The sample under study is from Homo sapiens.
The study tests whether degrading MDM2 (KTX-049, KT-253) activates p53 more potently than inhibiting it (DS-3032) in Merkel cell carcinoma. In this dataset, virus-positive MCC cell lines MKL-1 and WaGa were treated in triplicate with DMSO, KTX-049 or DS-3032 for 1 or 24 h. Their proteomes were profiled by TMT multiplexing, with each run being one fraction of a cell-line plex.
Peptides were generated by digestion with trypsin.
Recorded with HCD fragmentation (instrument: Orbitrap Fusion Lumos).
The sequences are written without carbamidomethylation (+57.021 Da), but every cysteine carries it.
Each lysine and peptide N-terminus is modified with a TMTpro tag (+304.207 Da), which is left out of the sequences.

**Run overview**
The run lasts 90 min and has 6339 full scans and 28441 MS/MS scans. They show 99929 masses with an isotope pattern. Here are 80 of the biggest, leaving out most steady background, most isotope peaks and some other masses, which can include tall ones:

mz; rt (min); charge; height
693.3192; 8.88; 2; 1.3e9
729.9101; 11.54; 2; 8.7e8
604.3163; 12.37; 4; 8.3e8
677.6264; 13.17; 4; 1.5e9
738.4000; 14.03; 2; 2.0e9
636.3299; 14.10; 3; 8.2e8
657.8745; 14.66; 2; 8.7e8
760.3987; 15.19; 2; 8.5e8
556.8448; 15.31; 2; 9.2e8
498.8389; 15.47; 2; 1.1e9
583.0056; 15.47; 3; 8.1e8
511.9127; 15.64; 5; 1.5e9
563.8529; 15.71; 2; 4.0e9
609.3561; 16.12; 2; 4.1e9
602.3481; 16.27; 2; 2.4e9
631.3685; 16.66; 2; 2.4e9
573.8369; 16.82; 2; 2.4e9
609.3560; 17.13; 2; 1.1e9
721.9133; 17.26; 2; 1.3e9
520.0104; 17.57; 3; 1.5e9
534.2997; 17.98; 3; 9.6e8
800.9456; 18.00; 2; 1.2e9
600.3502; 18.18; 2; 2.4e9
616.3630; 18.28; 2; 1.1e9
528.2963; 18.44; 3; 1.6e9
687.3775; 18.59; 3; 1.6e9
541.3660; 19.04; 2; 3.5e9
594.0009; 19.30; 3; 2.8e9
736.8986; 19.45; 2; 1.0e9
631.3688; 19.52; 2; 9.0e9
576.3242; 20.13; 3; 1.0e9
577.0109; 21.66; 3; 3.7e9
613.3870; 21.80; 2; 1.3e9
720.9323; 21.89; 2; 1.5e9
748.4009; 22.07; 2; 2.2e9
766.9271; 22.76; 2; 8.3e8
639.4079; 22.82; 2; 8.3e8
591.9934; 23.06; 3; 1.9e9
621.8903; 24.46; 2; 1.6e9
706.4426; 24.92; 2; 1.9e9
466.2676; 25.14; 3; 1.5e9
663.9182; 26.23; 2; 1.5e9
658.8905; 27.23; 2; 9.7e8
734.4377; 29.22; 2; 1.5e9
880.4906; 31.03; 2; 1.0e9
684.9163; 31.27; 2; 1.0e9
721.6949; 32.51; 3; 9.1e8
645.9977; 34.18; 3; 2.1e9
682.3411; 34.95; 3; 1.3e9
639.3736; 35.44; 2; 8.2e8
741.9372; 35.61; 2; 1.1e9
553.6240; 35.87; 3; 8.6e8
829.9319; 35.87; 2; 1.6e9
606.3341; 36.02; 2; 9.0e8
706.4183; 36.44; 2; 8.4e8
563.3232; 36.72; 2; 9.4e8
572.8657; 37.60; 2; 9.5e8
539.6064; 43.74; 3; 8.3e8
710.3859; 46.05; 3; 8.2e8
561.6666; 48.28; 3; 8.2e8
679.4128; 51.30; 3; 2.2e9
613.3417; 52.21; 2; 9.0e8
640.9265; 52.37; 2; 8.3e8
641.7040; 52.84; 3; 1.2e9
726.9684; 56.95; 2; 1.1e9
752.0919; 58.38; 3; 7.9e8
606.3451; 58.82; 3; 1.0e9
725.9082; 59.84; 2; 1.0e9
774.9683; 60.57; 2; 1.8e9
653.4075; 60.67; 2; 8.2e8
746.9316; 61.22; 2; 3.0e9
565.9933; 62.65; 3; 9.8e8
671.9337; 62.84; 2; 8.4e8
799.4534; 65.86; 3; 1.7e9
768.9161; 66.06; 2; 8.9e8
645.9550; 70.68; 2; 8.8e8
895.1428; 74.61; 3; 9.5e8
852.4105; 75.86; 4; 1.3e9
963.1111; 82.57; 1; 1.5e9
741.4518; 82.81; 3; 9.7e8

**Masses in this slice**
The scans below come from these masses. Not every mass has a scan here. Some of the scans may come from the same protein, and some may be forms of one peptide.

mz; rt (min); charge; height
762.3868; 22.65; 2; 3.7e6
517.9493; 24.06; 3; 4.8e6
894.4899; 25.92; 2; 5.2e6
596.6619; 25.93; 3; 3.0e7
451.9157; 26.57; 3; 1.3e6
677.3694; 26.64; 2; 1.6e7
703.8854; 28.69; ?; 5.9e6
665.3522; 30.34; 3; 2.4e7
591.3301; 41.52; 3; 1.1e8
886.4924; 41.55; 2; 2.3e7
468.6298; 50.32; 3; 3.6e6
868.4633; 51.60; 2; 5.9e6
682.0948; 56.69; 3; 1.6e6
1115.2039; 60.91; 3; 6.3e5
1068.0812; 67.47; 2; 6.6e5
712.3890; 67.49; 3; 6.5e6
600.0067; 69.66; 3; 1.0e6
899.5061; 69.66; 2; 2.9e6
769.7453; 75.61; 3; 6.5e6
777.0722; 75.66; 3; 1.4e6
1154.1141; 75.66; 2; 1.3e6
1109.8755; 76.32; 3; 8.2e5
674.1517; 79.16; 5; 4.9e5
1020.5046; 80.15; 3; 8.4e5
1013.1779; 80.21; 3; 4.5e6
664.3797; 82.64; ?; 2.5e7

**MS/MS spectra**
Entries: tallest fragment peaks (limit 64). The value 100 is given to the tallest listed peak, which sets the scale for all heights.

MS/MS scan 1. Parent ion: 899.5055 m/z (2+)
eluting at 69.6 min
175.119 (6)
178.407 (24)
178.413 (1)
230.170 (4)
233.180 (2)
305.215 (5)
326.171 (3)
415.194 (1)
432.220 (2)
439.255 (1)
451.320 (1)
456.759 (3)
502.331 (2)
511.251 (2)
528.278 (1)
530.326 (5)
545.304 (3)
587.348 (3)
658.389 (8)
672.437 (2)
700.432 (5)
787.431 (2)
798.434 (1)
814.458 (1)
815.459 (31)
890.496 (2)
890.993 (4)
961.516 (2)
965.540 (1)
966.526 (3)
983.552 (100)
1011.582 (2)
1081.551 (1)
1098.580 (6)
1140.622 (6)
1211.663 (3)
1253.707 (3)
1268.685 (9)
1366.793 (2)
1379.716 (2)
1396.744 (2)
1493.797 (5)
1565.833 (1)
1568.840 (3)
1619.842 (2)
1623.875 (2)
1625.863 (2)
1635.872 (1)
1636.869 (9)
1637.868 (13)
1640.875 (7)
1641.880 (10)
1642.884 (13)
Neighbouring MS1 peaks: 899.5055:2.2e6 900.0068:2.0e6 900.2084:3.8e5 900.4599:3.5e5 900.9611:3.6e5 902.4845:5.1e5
Call: PQGLDPVEILQER (secure)
What each peak is: 175.119: y1, 432.220: y3, 545.304: y4, 658.389: y5, 787.431: y6, 983.552: y8, 1098.580: y9, 1211.663: y10, 1268.685: y11, 1396.744: y12, 530.326: b2, 587.348: b3, 700.432: b4, 815.459: b5, 1011.582: b7, 1140.622: b8, 1253.707: b9, 1366.793: b10, 415.194: y3-NH3, 528.278: y4-NH3, 965.540: y8-H2O, 966.526: y8-NH3, 1081.551: y9-NH3, 1379.716: y12-NH3, 798.434: b5-NH3, 502.331: a2, 672.437: a4, 890.496: precursor-H2O++, 890.993: precursor-NH3++, 326.171: LDP internal, 439.255: PVEI internal, 305.215: intact tag

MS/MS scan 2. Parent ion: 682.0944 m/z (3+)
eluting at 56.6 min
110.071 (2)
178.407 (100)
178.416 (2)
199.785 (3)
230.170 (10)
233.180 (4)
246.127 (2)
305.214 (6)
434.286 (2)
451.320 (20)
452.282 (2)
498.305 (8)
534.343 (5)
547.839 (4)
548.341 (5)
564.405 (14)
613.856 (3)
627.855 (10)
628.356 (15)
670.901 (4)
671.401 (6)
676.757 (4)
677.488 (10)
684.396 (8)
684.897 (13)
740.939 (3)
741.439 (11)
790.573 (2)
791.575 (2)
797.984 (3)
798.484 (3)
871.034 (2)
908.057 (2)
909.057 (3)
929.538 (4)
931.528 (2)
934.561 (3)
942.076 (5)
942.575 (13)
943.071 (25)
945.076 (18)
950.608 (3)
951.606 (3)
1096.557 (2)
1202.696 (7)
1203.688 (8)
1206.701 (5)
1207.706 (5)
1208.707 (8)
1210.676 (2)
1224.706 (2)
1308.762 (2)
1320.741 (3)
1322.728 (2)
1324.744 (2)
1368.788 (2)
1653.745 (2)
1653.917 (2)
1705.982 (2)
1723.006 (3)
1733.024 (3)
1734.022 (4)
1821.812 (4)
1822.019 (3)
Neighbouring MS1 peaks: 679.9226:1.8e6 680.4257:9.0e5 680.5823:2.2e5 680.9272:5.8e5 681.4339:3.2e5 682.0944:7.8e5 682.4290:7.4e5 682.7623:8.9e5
Call: KEEVCLLLK (secure)
What each peak is: 451.320: y1, 564.405: y2, 677.488: y3, 790.573: y4, 950.608: y5, 498.305: b3++, 547.839: b4++, 627.855: b5++, 684.396: b6++, 740.939: b7++, 305.214: intact tag, 548.341: b4++ M+1, 628.356: b5++ M+1, 684.897: b6++ M+1, 951.606: y5 M+1

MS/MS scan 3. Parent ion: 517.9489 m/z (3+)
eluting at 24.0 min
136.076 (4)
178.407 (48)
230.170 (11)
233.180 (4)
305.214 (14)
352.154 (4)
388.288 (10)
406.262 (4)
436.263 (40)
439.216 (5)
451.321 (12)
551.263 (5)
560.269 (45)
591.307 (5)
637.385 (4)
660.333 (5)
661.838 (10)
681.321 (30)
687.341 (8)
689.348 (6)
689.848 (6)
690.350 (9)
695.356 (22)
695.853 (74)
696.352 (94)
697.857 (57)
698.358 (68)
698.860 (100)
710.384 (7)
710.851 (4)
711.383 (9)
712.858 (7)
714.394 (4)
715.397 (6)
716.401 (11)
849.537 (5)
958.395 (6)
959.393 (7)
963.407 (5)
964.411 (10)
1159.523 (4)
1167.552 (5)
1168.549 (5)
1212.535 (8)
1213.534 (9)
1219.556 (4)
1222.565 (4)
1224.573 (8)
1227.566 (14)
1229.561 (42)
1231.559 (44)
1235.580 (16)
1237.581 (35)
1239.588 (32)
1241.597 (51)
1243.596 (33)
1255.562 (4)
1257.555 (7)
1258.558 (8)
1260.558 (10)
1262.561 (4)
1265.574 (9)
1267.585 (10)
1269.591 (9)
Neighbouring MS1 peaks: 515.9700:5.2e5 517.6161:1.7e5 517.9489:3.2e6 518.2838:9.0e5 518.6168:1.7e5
Call: none found

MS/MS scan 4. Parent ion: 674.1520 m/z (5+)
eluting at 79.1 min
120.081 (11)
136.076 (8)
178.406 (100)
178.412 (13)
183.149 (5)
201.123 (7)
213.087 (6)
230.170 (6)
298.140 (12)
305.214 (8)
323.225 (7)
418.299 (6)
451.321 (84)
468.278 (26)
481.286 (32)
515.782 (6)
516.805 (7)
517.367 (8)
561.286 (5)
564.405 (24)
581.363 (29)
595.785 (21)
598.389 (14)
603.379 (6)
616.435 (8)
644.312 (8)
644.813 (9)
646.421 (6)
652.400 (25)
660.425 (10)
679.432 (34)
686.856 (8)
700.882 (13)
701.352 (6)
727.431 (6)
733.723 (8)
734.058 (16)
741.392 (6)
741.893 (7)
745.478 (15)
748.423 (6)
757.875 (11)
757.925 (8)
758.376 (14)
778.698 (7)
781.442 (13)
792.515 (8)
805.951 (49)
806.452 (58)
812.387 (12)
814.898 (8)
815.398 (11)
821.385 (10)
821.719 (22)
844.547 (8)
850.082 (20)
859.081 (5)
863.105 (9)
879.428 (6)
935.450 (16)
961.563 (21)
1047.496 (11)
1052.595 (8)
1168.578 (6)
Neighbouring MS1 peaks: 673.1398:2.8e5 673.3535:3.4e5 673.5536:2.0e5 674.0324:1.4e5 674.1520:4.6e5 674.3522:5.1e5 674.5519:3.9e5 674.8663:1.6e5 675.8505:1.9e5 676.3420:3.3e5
Call: no confident match

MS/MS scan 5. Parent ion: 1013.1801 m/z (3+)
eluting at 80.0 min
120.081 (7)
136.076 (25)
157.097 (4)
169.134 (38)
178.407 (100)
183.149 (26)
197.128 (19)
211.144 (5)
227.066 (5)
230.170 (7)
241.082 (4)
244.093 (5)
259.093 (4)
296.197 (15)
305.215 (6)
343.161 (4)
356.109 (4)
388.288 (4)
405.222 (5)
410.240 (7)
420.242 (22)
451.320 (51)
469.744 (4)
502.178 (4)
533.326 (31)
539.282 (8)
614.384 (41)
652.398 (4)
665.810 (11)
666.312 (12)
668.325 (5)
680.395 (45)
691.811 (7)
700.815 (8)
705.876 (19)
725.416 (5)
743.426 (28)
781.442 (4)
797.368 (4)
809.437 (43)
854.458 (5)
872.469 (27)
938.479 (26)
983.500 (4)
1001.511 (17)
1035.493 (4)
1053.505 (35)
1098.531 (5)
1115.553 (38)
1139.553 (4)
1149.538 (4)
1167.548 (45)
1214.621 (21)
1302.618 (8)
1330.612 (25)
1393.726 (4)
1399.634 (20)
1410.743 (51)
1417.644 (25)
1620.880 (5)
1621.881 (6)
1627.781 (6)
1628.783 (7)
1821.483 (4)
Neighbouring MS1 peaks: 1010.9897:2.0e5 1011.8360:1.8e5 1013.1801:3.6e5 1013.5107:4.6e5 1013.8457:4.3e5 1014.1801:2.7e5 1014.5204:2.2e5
Call: DIFEEDNYSPIPVVNEEEYK (secure)
What each peak is: 451.320: y1, 614.384: y2, 743.426: y3, 872.469: y4, 1001.511: y5, 1115.553: y6, 1214.621: y7, 1410.743: y9, 705.876: y9++, 1620.880: y11, 854.458: y12++, 420.242: b1, 533.326: b2, 680.395: b3, 809.437: b4, 938.479: b5, 1053.505: b6, 1167.548: b7, 1330.612: b8, 1417.644: b9, 1627.781: b11, 725.416: y3-H2O, 983.500: y5-H2O, 1098.531: y6-NH3, 1393.726: y9-NH3, 1035.493: b6-H2O, 1149.538: b7-H2O, 1399.634: b9-H2O, 652.398: a3, 781.442: a4, 1139.553: a7, 1302.618: a8, 169.134: PV-CO internal, 183.149: PI-CO internal, 197.128: PV internal, 211.144: PI internal, 241.082: EE-H2O internal, 244.093: NE internal, 259.093: EE internal, 296.197: PVV internal, 343.161: VNE internal, 410.240: PVVN internal, 502.178: NEEE internal, 539.282: PVVNE internal, 668.325: PVVNEE internal, 120.081: F immonium, 136.076: Y immonium, 305.215: intact tag, 1621.881: y11 M+1, 1628.783: b11 M+1

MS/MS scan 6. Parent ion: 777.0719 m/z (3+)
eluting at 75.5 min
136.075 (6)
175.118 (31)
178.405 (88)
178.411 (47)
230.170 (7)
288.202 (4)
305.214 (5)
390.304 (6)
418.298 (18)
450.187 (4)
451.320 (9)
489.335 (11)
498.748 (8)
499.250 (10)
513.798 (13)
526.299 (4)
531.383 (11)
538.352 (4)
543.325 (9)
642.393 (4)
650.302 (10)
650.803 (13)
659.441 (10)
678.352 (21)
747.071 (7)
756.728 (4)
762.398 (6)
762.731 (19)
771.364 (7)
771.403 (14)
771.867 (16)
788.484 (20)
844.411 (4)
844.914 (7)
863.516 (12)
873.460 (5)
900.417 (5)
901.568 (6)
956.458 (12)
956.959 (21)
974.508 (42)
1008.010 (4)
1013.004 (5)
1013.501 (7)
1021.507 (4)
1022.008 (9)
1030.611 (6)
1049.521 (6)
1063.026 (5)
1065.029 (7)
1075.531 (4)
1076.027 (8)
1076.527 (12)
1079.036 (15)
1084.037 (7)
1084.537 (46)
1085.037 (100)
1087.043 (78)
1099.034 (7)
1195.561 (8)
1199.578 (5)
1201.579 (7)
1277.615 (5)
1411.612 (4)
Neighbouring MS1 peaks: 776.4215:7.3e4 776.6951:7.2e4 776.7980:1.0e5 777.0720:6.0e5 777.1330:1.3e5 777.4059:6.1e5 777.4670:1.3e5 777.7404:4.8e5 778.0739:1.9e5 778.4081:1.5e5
Call: ILQEIESTDTACVGPTLR and a sodium ion in place of a proton (+21.982 Da), position not fixed by the fragments (probable)
What each peak is: 175.118: y1, 288.202: y2, 543.325: y5, 642.393: y6, 873.460: y8, 974.508: y9, 650.302: y12++, 771.364: y14++, 956.458: y17++, 418.298: b1, 531.383: b2, 659.441: b3, 788.484: b4, 901.568: b5, 1030.611: b6, 526.299: y5-NH3, 1411.612: y13-NH3, 390.304: a1, 771.403: precursor-NH3+++, 305.214: intact tag, 650.803: y12++ M+1, 956.959: y17++ M+1

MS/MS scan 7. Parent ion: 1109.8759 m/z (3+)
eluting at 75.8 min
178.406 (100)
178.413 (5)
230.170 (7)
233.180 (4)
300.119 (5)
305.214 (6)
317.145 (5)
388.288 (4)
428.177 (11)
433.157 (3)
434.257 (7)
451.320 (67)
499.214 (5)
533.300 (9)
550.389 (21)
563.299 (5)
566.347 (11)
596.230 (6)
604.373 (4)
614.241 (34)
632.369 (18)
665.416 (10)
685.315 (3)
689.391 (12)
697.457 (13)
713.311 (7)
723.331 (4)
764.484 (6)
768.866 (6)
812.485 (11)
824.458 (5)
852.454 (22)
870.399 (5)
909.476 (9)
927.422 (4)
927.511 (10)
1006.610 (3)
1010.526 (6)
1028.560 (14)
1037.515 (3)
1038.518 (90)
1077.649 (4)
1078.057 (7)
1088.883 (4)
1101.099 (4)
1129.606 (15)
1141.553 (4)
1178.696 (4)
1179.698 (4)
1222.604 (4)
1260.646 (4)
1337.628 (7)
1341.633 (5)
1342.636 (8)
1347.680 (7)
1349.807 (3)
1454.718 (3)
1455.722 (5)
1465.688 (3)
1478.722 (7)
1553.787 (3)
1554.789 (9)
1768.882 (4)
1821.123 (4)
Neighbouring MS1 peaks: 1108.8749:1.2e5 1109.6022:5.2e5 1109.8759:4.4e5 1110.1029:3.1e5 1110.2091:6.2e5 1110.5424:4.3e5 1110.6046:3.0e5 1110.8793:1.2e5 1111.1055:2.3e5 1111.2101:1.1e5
Call: GGNVGYGEPSDQADVVMSMTTDDFVK (secure)
What each peak is: 451.320: y1, 550.389: y2, 697.457: y3, 812.485: y4, 927.511: y5, 1028.560: y6, 1129.606: y7, 1260.646: y8, 1347.680: y9, 1478.722: y10, 533.300: b3, 632.369: b4, 689.391: b5, 852.454: b6, 909.476: b7, 1038.518: b8, 1222.604: b10, 1337.628: b11, 1465.688: b12, 604.373: a4, 824.458: a6, 1010.526: a8, 300.119: PSD internal, 428.177: PSDQ internal, 433.157: TTDD internal, 499.214: PSDQA internal, 614.241: PSDQAD internal, 305.214: intact tag

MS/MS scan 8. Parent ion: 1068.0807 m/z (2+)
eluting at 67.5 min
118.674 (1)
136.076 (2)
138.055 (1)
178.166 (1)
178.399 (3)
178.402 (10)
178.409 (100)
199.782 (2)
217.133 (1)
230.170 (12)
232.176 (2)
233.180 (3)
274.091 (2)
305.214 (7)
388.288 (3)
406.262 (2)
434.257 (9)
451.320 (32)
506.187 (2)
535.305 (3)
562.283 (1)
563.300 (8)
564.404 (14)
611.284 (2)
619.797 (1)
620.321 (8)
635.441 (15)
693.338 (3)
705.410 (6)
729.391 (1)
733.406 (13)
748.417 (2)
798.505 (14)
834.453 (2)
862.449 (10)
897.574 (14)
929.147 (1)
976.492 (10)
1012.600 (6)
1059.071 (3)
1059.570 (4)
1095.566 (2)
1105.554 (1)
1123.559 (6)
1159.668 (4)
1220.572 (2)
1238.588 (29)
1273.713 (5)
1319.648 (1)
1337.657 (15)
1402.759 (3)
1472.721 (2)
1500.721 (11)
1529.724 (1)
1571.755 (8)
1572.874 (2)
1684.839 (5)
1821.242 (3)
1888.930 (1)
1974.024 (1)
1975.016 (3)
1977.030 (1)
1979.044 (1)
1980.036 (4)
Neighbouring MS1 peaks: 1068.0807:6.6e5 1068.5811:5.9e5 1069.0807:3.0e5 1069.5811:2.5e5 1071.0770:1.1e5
Call: EEGIENFDVYAIK (secure)
What each peak is: 451.320: y1, 564.404: y2, 635.441: y3, 798.505: y4, 897.574: y5, 1012.600: y6, 1159.668: y7, 1273.713: y8, 1402.759: y9, 1572.874: y11, 434.257: b1, 563.300: b2, 620.321: b3, 733.406: b4, 862.449: b5, 976.492: b6, 1123.559: b7, 1238.588: b8, 1337.657: b9, 1500.721: b10, 1571.755: b11, 1684.839: b12, 1105.554: b7-H2O, 1220.572: b8-H2O, 1319.648: b9-H2O, 406.262: a1, 535.305: a2, 705.410: a4, 834.453: a5, 1095.566: a7, 1472.721: a10, 1059.071: precursor-H2O++, 1059.570: precursor-NH3++, 506.187: ENFD internal, 136.076: Y immonium, 305.214: intact tag

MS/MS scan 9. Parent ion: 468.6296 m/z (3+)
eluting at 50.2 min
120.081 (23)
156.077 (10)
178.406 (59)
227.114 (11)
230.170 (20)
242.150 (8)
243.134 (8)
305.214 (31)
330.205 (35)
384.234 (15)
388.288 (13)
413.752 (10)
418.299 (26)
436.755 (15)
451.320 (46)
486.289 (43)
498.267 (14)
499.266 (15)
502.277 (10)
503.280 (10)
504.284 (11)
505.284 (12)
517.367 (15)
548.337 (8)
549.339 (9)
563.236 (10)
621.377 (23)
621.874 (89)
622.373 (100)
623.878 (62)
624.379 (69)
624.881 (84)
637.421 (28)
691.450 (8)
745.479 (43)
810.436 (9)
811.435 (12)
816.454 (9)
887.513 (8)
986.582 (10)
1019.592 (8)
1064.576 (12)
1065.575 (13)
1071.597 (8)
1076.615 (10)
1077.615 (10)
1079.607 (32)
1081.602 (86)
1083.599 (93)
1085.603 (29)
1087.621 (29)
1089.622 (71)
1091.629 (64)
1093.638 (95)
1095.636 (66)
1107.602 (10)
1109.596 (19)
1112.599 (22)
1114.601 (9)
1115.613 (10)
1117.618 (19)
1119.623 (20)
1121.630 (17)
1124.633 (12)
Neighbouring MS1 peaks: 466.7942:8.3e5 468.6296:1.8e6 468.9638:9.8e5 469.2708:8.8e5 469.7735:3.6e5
Call: LVLDSVK plus a sodium ion in place of a proton (+21.982 Da), site not determined (uncertain)
What each peak is: 451.320: y1, 637.421: y3, 887.513: y5, 986.582: y6, 418.299: b1, 517.367: b2, 305.214: intact tag

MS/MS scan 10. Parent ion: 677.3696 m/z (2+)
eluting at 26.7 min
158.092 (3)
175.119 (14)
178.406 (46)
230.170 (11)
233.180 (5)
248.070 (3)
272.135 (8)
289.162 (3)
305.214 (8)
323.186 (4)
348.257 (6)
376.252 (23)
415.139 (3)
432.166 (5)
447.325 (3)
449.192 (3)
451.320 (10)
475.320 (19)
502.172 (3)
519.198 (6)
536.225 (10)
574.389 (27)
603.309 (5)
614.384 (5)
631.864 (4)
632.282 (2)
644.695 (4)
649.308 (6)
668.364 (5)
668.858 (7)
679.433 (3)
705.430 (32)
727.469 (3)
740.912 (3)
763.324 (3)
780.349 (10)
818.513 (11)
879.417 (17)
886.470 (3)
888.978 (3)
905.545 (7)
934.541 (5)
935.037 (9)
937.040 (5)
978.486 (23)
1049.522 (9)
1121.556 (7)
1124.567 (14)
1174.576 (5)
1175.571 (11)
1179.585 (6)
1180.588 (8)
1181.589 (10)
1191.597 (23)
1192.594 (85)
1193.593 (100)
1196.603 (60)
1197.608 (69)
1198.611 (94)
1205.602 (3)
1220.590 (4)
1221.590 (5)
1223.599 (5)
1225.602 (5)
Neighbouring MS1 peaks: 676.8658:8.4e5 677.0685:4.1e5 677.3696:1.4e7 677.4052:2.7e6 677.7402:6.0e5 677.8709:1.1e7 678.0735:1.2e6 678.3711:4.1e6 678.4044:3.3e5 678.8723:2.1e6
Call: AVVMISCNR (secure)
What each peak is: 175.119: y1, 289.162: y2, 449.192: y3, 536.225: y4, 649.308: y5, 780.349: y6, 879.417: y7, 978.486: y8, 376.252: b1, 475.320: b2, 574.389: b3, 705.430: b4, 818.513: b5, 905.545: b6, 158.092: y1-NH3, 272.135: y2-NH3, 432.166: y3-NH3, 519.198: y4-NH3, 632.282: y5-NH3, 763.324: y6-NH3, 348.257: a1, 447.325: a2, 668.364: precursor-H2O++, 668.858: precursor-NH3++, 305.214: intact tag

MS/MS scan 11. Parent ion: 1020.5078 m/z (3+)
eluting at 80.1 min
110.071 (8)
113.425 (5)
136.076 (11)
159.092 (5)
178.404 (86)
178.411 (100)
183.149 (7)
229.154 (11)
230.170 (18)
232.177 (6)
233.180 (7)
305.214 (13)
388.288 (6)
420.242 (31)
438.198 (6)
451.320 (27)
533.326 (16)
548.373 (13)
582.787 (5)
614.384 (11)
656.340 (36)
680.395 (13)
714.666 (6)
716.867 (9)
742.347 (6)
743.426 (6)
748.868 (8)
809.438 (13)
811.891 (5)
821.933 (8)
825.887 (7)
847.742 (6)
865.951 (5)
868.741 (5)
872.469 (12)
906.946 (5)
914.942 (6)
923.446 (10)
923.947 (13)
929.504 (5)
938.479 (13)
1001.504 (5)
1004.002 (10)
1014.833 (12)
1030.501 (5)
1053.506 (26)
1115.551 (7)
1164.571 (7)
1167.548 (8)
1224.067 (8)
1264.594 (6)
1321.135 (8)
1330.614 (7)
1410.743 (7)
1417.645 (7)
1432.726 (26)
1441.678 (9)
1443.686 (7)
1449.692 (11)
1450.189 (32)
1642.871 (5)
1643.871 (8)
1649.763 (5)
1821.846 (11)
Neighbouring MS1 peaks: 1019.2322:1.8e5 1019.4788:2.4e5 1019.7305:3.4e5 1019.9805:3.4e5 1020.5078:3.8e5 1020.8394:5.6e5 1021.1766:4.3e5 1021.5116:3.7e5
Call: unassigned

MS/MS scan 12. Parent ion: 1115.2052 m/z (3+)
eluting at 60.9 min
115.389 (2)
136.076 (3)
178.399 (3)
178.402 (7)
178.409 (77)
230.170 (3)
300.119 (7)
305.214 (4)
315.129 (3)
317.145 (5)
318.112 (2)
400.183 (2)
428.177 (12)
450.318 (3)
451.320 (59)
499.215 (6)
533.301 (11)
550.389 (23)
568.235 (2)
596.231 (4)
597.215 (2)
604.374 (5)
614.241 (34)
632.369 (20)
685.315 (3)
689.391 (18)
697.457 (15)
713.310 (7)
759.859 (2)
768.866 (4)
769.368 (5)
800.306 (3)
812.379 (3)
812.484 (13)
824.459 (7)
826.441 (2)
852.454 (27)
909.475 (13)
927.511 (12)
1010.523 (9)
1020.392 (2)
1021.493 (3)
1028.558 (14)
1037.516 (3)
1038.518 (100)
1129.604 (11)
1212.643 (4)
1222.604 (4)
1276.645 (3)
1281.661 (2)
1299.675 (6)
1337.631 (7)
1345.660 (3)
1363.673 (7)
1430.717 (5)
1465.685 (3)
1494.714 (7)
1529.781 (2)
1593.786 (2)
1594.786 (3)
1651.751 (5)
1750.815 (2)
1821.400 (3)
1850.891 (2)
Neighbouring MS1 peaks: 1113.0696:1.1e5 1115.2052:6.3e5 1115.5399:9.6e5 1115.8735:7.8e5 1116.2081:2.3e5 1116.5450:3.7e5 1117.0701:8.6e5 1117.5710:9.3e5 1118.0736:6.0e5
Relative to scan 7, the neutral mass is about 15.99 Da heavier. Recurring here: that scan's b12, y1, y2, y3, y4, y5, y6 and y7. Shifted by that mass: that scan's y8 to 1276.645, y9 to 1363.673, y10 to 1494.714.
Call: GGNVGYGEPSDQADVVMSM(ox)TTDDFVK (secure)
What each peak is: 451.320: y1, 550.389: y2, 697.457: y3, 812.484: y4, 927.511: y5, 1028.558: y6, 1129.604: y7, 1276.645: y8, 1363.673: y9, 1494.714: y10, 1593.786: y11, 533.301: b3, 632.369: b4, 689.391: b5, 852.454: b6, 909.475: b7, 1038.518: b8, 1222.604: b10, 1337.631: b11, 1465.685: b12, 1651.751: b14, 1750.815: b15, 1212.643: y8-CH4SO, 1299.675: y9-CH4SO, 1345.660: y9-H2O, 1430.717: y10-CH4SO, 1529.781: y11-CH4SO, 1021.493: b8-NH3, 604.374: a4, 824.459: a6, 1010.523: a8, 300.119: PSD internal, 315.129: DQA internal, 428.177: PSDQ internal, 499.215: PSDQA internal, 614.241: PSDQAD internal, 136.076: Y immonium, 305.214: intact tag, 1594.786: y11 M+1

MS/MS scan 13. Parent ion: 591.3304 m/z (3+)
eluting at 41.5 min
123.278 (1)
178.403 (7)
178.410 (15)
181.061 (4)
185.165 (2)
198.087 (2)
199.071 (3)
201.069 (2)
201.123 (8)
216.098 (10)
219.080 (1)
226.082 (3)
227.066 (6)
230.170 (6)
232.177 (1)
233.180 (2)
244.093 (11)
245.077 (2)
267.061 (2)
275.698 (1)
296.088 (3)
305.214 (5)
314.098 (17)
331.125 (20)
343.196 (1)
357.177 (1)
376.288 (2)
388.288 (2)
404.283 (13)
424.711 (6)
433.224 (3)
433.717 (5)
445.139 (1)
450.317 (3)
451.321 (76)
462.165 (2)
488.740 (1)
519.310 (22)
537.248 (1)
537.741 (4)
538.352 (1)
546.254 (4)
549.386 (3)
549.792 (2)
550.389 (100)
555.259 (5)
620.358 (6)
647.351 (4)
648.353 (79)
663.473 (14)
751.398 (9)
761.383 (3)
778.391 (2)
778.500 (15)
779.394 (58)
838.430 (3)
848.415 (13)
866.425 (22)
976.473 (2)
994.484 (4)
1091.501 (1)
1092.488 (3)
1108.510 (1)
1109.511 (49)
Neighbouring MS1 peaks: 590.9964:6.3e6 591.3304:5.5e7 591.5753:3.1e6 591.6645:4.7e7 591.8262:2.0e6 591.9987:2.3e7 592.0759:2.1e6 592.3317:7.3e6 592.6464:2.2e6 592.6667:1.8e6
Call: VDEMSQDIVK (secure)
What each peak is: 451.321: y1, 550.389: y2, 275.698: y2++, 663.473: y3, 778.500: y4, 404.283: b1, 519.310: b2, 648.353: b3, 779.394: b4, 866.425: b5, 994.484: b6, 1109.511: b7, 761.383: b4-H2O, 848.415: b5-H2O, 976.473: b6-H2O, 1091.501: b7-H2O, 1092.488: b7-NH3, 376.288: a1, 620.358: a3, 751.398: a4, 838.430: a5, 198.087: SQ-H2O internal, 201.069: MS-H2O internal, 216.098: SQ internal, 219.080: MS internal, 227.066: DE-H2O internal, 244.093: QD internal, 245.077: DE internal, 331.125: SQD internal, 357.177: QDI internal, 462.165: MSQD internal, 305.214: intact tag

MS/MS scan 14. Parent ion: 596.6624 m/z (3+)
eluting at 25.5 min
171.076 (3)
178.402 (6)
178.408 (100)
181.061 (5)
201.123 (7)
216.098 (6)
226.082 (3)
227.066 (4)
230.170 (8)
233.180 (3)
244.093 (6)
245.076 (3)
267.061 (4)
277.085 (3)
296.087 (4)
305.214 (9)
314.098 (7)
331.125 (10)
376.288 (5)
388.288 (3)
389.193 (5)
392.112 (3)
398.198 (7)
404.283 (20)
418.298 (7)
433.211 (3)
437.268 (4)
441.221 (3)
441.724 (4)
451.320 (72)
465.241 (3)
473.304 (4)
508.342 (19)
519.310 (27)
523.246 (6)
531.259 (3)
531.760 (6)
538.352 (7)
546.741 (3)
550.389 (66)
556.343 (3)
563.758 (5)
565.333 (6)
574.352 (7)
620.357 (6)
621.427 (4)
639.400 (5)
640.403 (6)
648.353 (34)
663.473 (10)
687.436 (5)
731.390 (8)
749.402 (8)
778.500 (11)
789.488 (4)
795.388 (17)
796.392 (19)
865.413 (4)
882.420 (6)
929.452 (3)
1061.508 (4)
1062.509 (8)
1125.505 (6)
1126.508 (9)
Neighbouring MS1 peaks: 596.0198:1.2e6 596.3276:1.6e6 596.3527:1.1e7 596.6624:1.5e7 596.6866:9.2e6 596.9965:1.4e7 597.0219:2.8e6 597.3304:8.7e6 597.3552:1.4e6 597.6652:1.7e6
Compared with scan 13, this peptide measures about 16.00 Da heavier. The peaks in common include scan 13's b1, b2, b3, y1, y2, y3 and y4. Shifted by that mass: scan 13's b4 to 795.388, b5 to 882.420, b7 to 1125.505.
Call: VDEM(ox)SQDIVK (secure)
What each peak is: 451.320: y1, 550.389: y2, 663.473: y3, 778.500: y4, 404.283: b1, 519.310: b2, 648.353: b3, 795.388: b4, 882.420: b5, 1125.505: b7, 731.390: b4-CH4SO, 1061.508: b7-CH4SO, 376.288: a1, 620.357: a3, 216.098: SQ internal, 227.066: DE-H2O internal, 244.093: QD internal, 245.076: DE internal, 277.085: EM(ox) internal, 331.125: SQD internal, 392.112: DEM(ox) internal, 305.214: intact tag

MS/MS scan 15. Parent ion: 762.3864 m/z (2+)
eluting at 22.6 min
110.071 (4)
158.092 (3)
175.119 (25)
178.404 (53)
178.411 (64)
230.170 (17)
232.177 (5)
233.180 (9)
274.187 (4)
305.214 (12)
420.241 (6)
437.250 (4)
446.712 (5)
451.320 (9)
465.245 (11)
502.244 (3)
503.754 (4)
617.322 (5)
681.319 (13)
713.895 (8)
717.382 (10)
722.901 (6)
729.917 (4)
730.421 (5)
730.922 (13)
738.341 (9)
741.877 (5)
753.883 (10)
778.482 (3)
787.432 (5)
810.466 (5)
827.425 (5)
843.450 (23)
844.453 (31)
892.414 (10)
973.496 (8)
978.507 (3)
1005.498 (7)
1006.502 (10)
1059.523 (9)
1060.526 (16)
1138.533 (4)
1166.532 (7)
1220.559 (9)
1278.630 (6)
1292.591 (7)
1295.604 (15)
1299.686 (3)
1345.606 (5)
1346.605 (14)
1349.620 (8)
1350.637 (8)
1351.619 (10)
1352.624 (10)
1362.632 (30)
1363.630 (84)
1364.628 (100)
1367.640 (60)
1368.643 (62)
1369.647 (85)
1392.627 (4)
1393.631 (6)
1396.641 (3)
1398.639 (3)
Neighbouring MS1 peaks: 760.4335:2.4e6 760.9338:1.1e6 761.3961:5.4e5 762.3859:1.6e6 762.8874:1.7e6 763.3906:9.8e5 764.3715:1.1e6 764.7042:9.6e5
Call: CSEGPGLCLAR (probable)
What each peak is: 175.119: y1, 843.450: y8, 1059.523: y10, 465.245: b1, 681.319: b3, 738.341: b4, 892.414: b6, 1005.498: b7, 158.092: y1-NH3, 502.244: y4-NH3, 437.250: a1, 305.214: intact tag

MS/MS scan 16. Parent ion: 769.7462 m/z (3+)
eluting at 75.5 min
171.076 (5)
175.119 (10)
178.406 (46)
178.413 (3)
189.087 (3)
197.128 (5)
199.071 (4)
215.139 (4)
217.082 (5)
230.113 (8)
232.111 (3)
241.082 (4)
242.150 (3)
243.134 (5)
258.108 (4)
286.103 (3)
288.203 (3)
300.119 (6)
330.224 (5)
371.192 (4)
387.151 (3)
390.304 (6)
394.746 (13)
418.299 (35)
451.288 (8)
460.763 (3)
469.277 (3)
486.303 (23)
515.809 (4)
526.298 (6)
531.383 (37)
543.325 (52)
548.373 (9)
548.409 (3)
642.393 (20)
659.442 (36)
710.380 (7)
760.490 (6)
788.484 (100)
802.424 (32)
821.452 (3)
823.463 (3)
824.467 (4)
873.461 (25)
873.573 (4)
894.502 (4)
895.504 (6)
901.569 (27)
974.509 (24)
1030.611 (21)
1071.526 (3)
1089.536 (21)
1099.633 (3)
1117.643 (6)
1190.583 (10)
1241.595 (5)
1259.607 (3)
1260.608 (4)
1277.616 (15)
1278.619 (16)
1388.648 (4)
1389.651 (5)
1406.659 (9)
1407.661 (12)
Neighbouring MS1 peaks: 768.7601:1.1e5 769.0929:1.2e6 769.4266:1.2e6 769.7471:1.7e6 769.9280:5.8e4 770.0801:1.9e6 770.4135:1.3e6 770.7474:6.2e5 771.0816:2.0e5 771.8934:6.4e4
Compared with scan 6, this peptide measures about 21.98 Da lighter. Recurring here: that scan's b5, b6, y1, y2, y5, y6, y8 and y9.
Call: ILQEIESTDTACVGPTLR (secure)
What each peak is: 175.119: y1, 288.203: y2, 486.303: y4, 543.325: y5, 642.393: y6, 802.424: y7, 873.461: y8, 974.509: y9, 1089.536: y10, 1190.583: y11, 1277.616: y12, 1406.659: y13, 418.299: b1, 531.383: b2, 659.442: b3, 788.484: b4, 901.569: b5, 1030.611: b6, 1117.643: b7, 469.277: y4-NH3, 526.298: y5-NH3, 1071.526: y10-H2O, 1259.607: y12-H2O, 1388.648: y13-H2O, 1099.633: b7-H2O, 390.304: a1, 760.490: a4, 873.573: a5, 171.076: ST-H2O internal, 189.087: ST internal, 197.128: TL-H2O internal, 199.071: ES-H2O internal, 215.139: TL internal, 217.082: ES internal, 230.113: QE-CO internal, 242.150: LQ internal, 243.134: EI internal, 258.108: QE internal, 371.192: LQE internal, 1260.608: y12-H2O M+1, 1278.619: y12 M+1, 1389.651: y13-H2O M+1, 1407.661: y13 M+1

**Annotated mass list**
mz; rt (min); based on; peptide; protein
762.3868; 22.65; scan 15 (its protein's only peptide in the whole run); CSEGPGLCLAR; NIT1 (rests on one peptide)
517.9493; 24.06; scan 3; unknown; -
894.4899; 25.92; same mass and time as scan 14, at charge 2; VDEM(ox)SQDIVK; EIF3H
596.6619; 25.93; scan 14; VDEM(ox)SQDIVK; EIF3H
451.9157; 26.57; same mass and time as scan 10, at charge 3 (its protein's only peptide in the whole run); AVVMISCNR; M6PR (rests on one peptide)
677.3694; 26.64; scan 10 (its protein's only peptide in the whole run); AVVMISCNR; M6PR (rests on one peptide)
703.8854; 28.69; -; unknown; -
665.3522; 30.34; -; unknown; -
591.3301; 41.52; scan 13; VDEMSQDIVK; EIF3H
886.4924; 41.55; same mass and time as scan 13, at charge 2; VDEMSQDIVK; EIF3H
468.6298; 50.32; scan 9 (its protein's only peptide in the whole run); LVLDSVK with a sodium ion in place of a proton (+21.982 Da); the site is not settled (only a guess); TBCA, if the peptide is right (rests on one peptide)
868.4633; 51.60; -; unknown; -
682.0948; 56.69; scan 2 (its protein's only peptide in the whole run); KEEVCLLLK; SLX4IP (rests on one peptide)
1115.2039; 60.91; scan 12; GGNVGYGEPSDQADVVMSM(ox)TTDDFVK; HSDL2
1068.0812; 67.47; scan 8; EEGIENFDVYAIK; HSDL2
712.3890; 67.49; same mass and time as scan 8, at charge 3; EEGIENFDVYAIK; HSDL2
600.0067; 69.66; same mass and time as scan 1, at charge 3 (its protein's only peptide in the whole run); PQGLDPVEILQER; SMARCA2 (rests on one peptide)
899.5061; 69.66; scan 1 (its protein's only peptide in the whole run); PQGLDPVEILQER; SMARCA2 (rests on one peptide)
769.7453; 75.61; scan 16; ILQEIESTDTACVGPTLR; EXOC6
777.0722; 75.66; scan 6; ILQEIESTDTACVGPTLR + a sodium ion in place of a proton (+21.982 Da) (site open); EXOC6
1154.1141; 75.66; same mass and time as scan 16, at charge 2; ILQEIESTDTACVGPTLR; EXOC6
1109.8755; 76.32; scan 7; GGNVGYGEPSDQADVVMSMTTDDFVK; HSDL2
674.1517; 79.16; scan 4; unknown; -
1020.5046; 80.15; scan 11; unknown; -
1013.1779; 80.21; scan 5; DIFEEDNYSPIPVVNEEEYK; EXOC6
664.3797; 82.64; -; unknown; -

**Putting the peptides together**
- Scans 5, 6 and 16: 2 peptides of Exocyst complex component 6 (EXOC6, Q8TAG9). These scans cover residues 17-34 and 438-457 of its 804 residues.
- Scans 7, 8 and 12: 2 peptides of Hydroxysteroid dehydrogenase-like protein 2 (HSDL2, Q6YN16). These scans cover residues 251-263 and 353-378 of its 418 residues.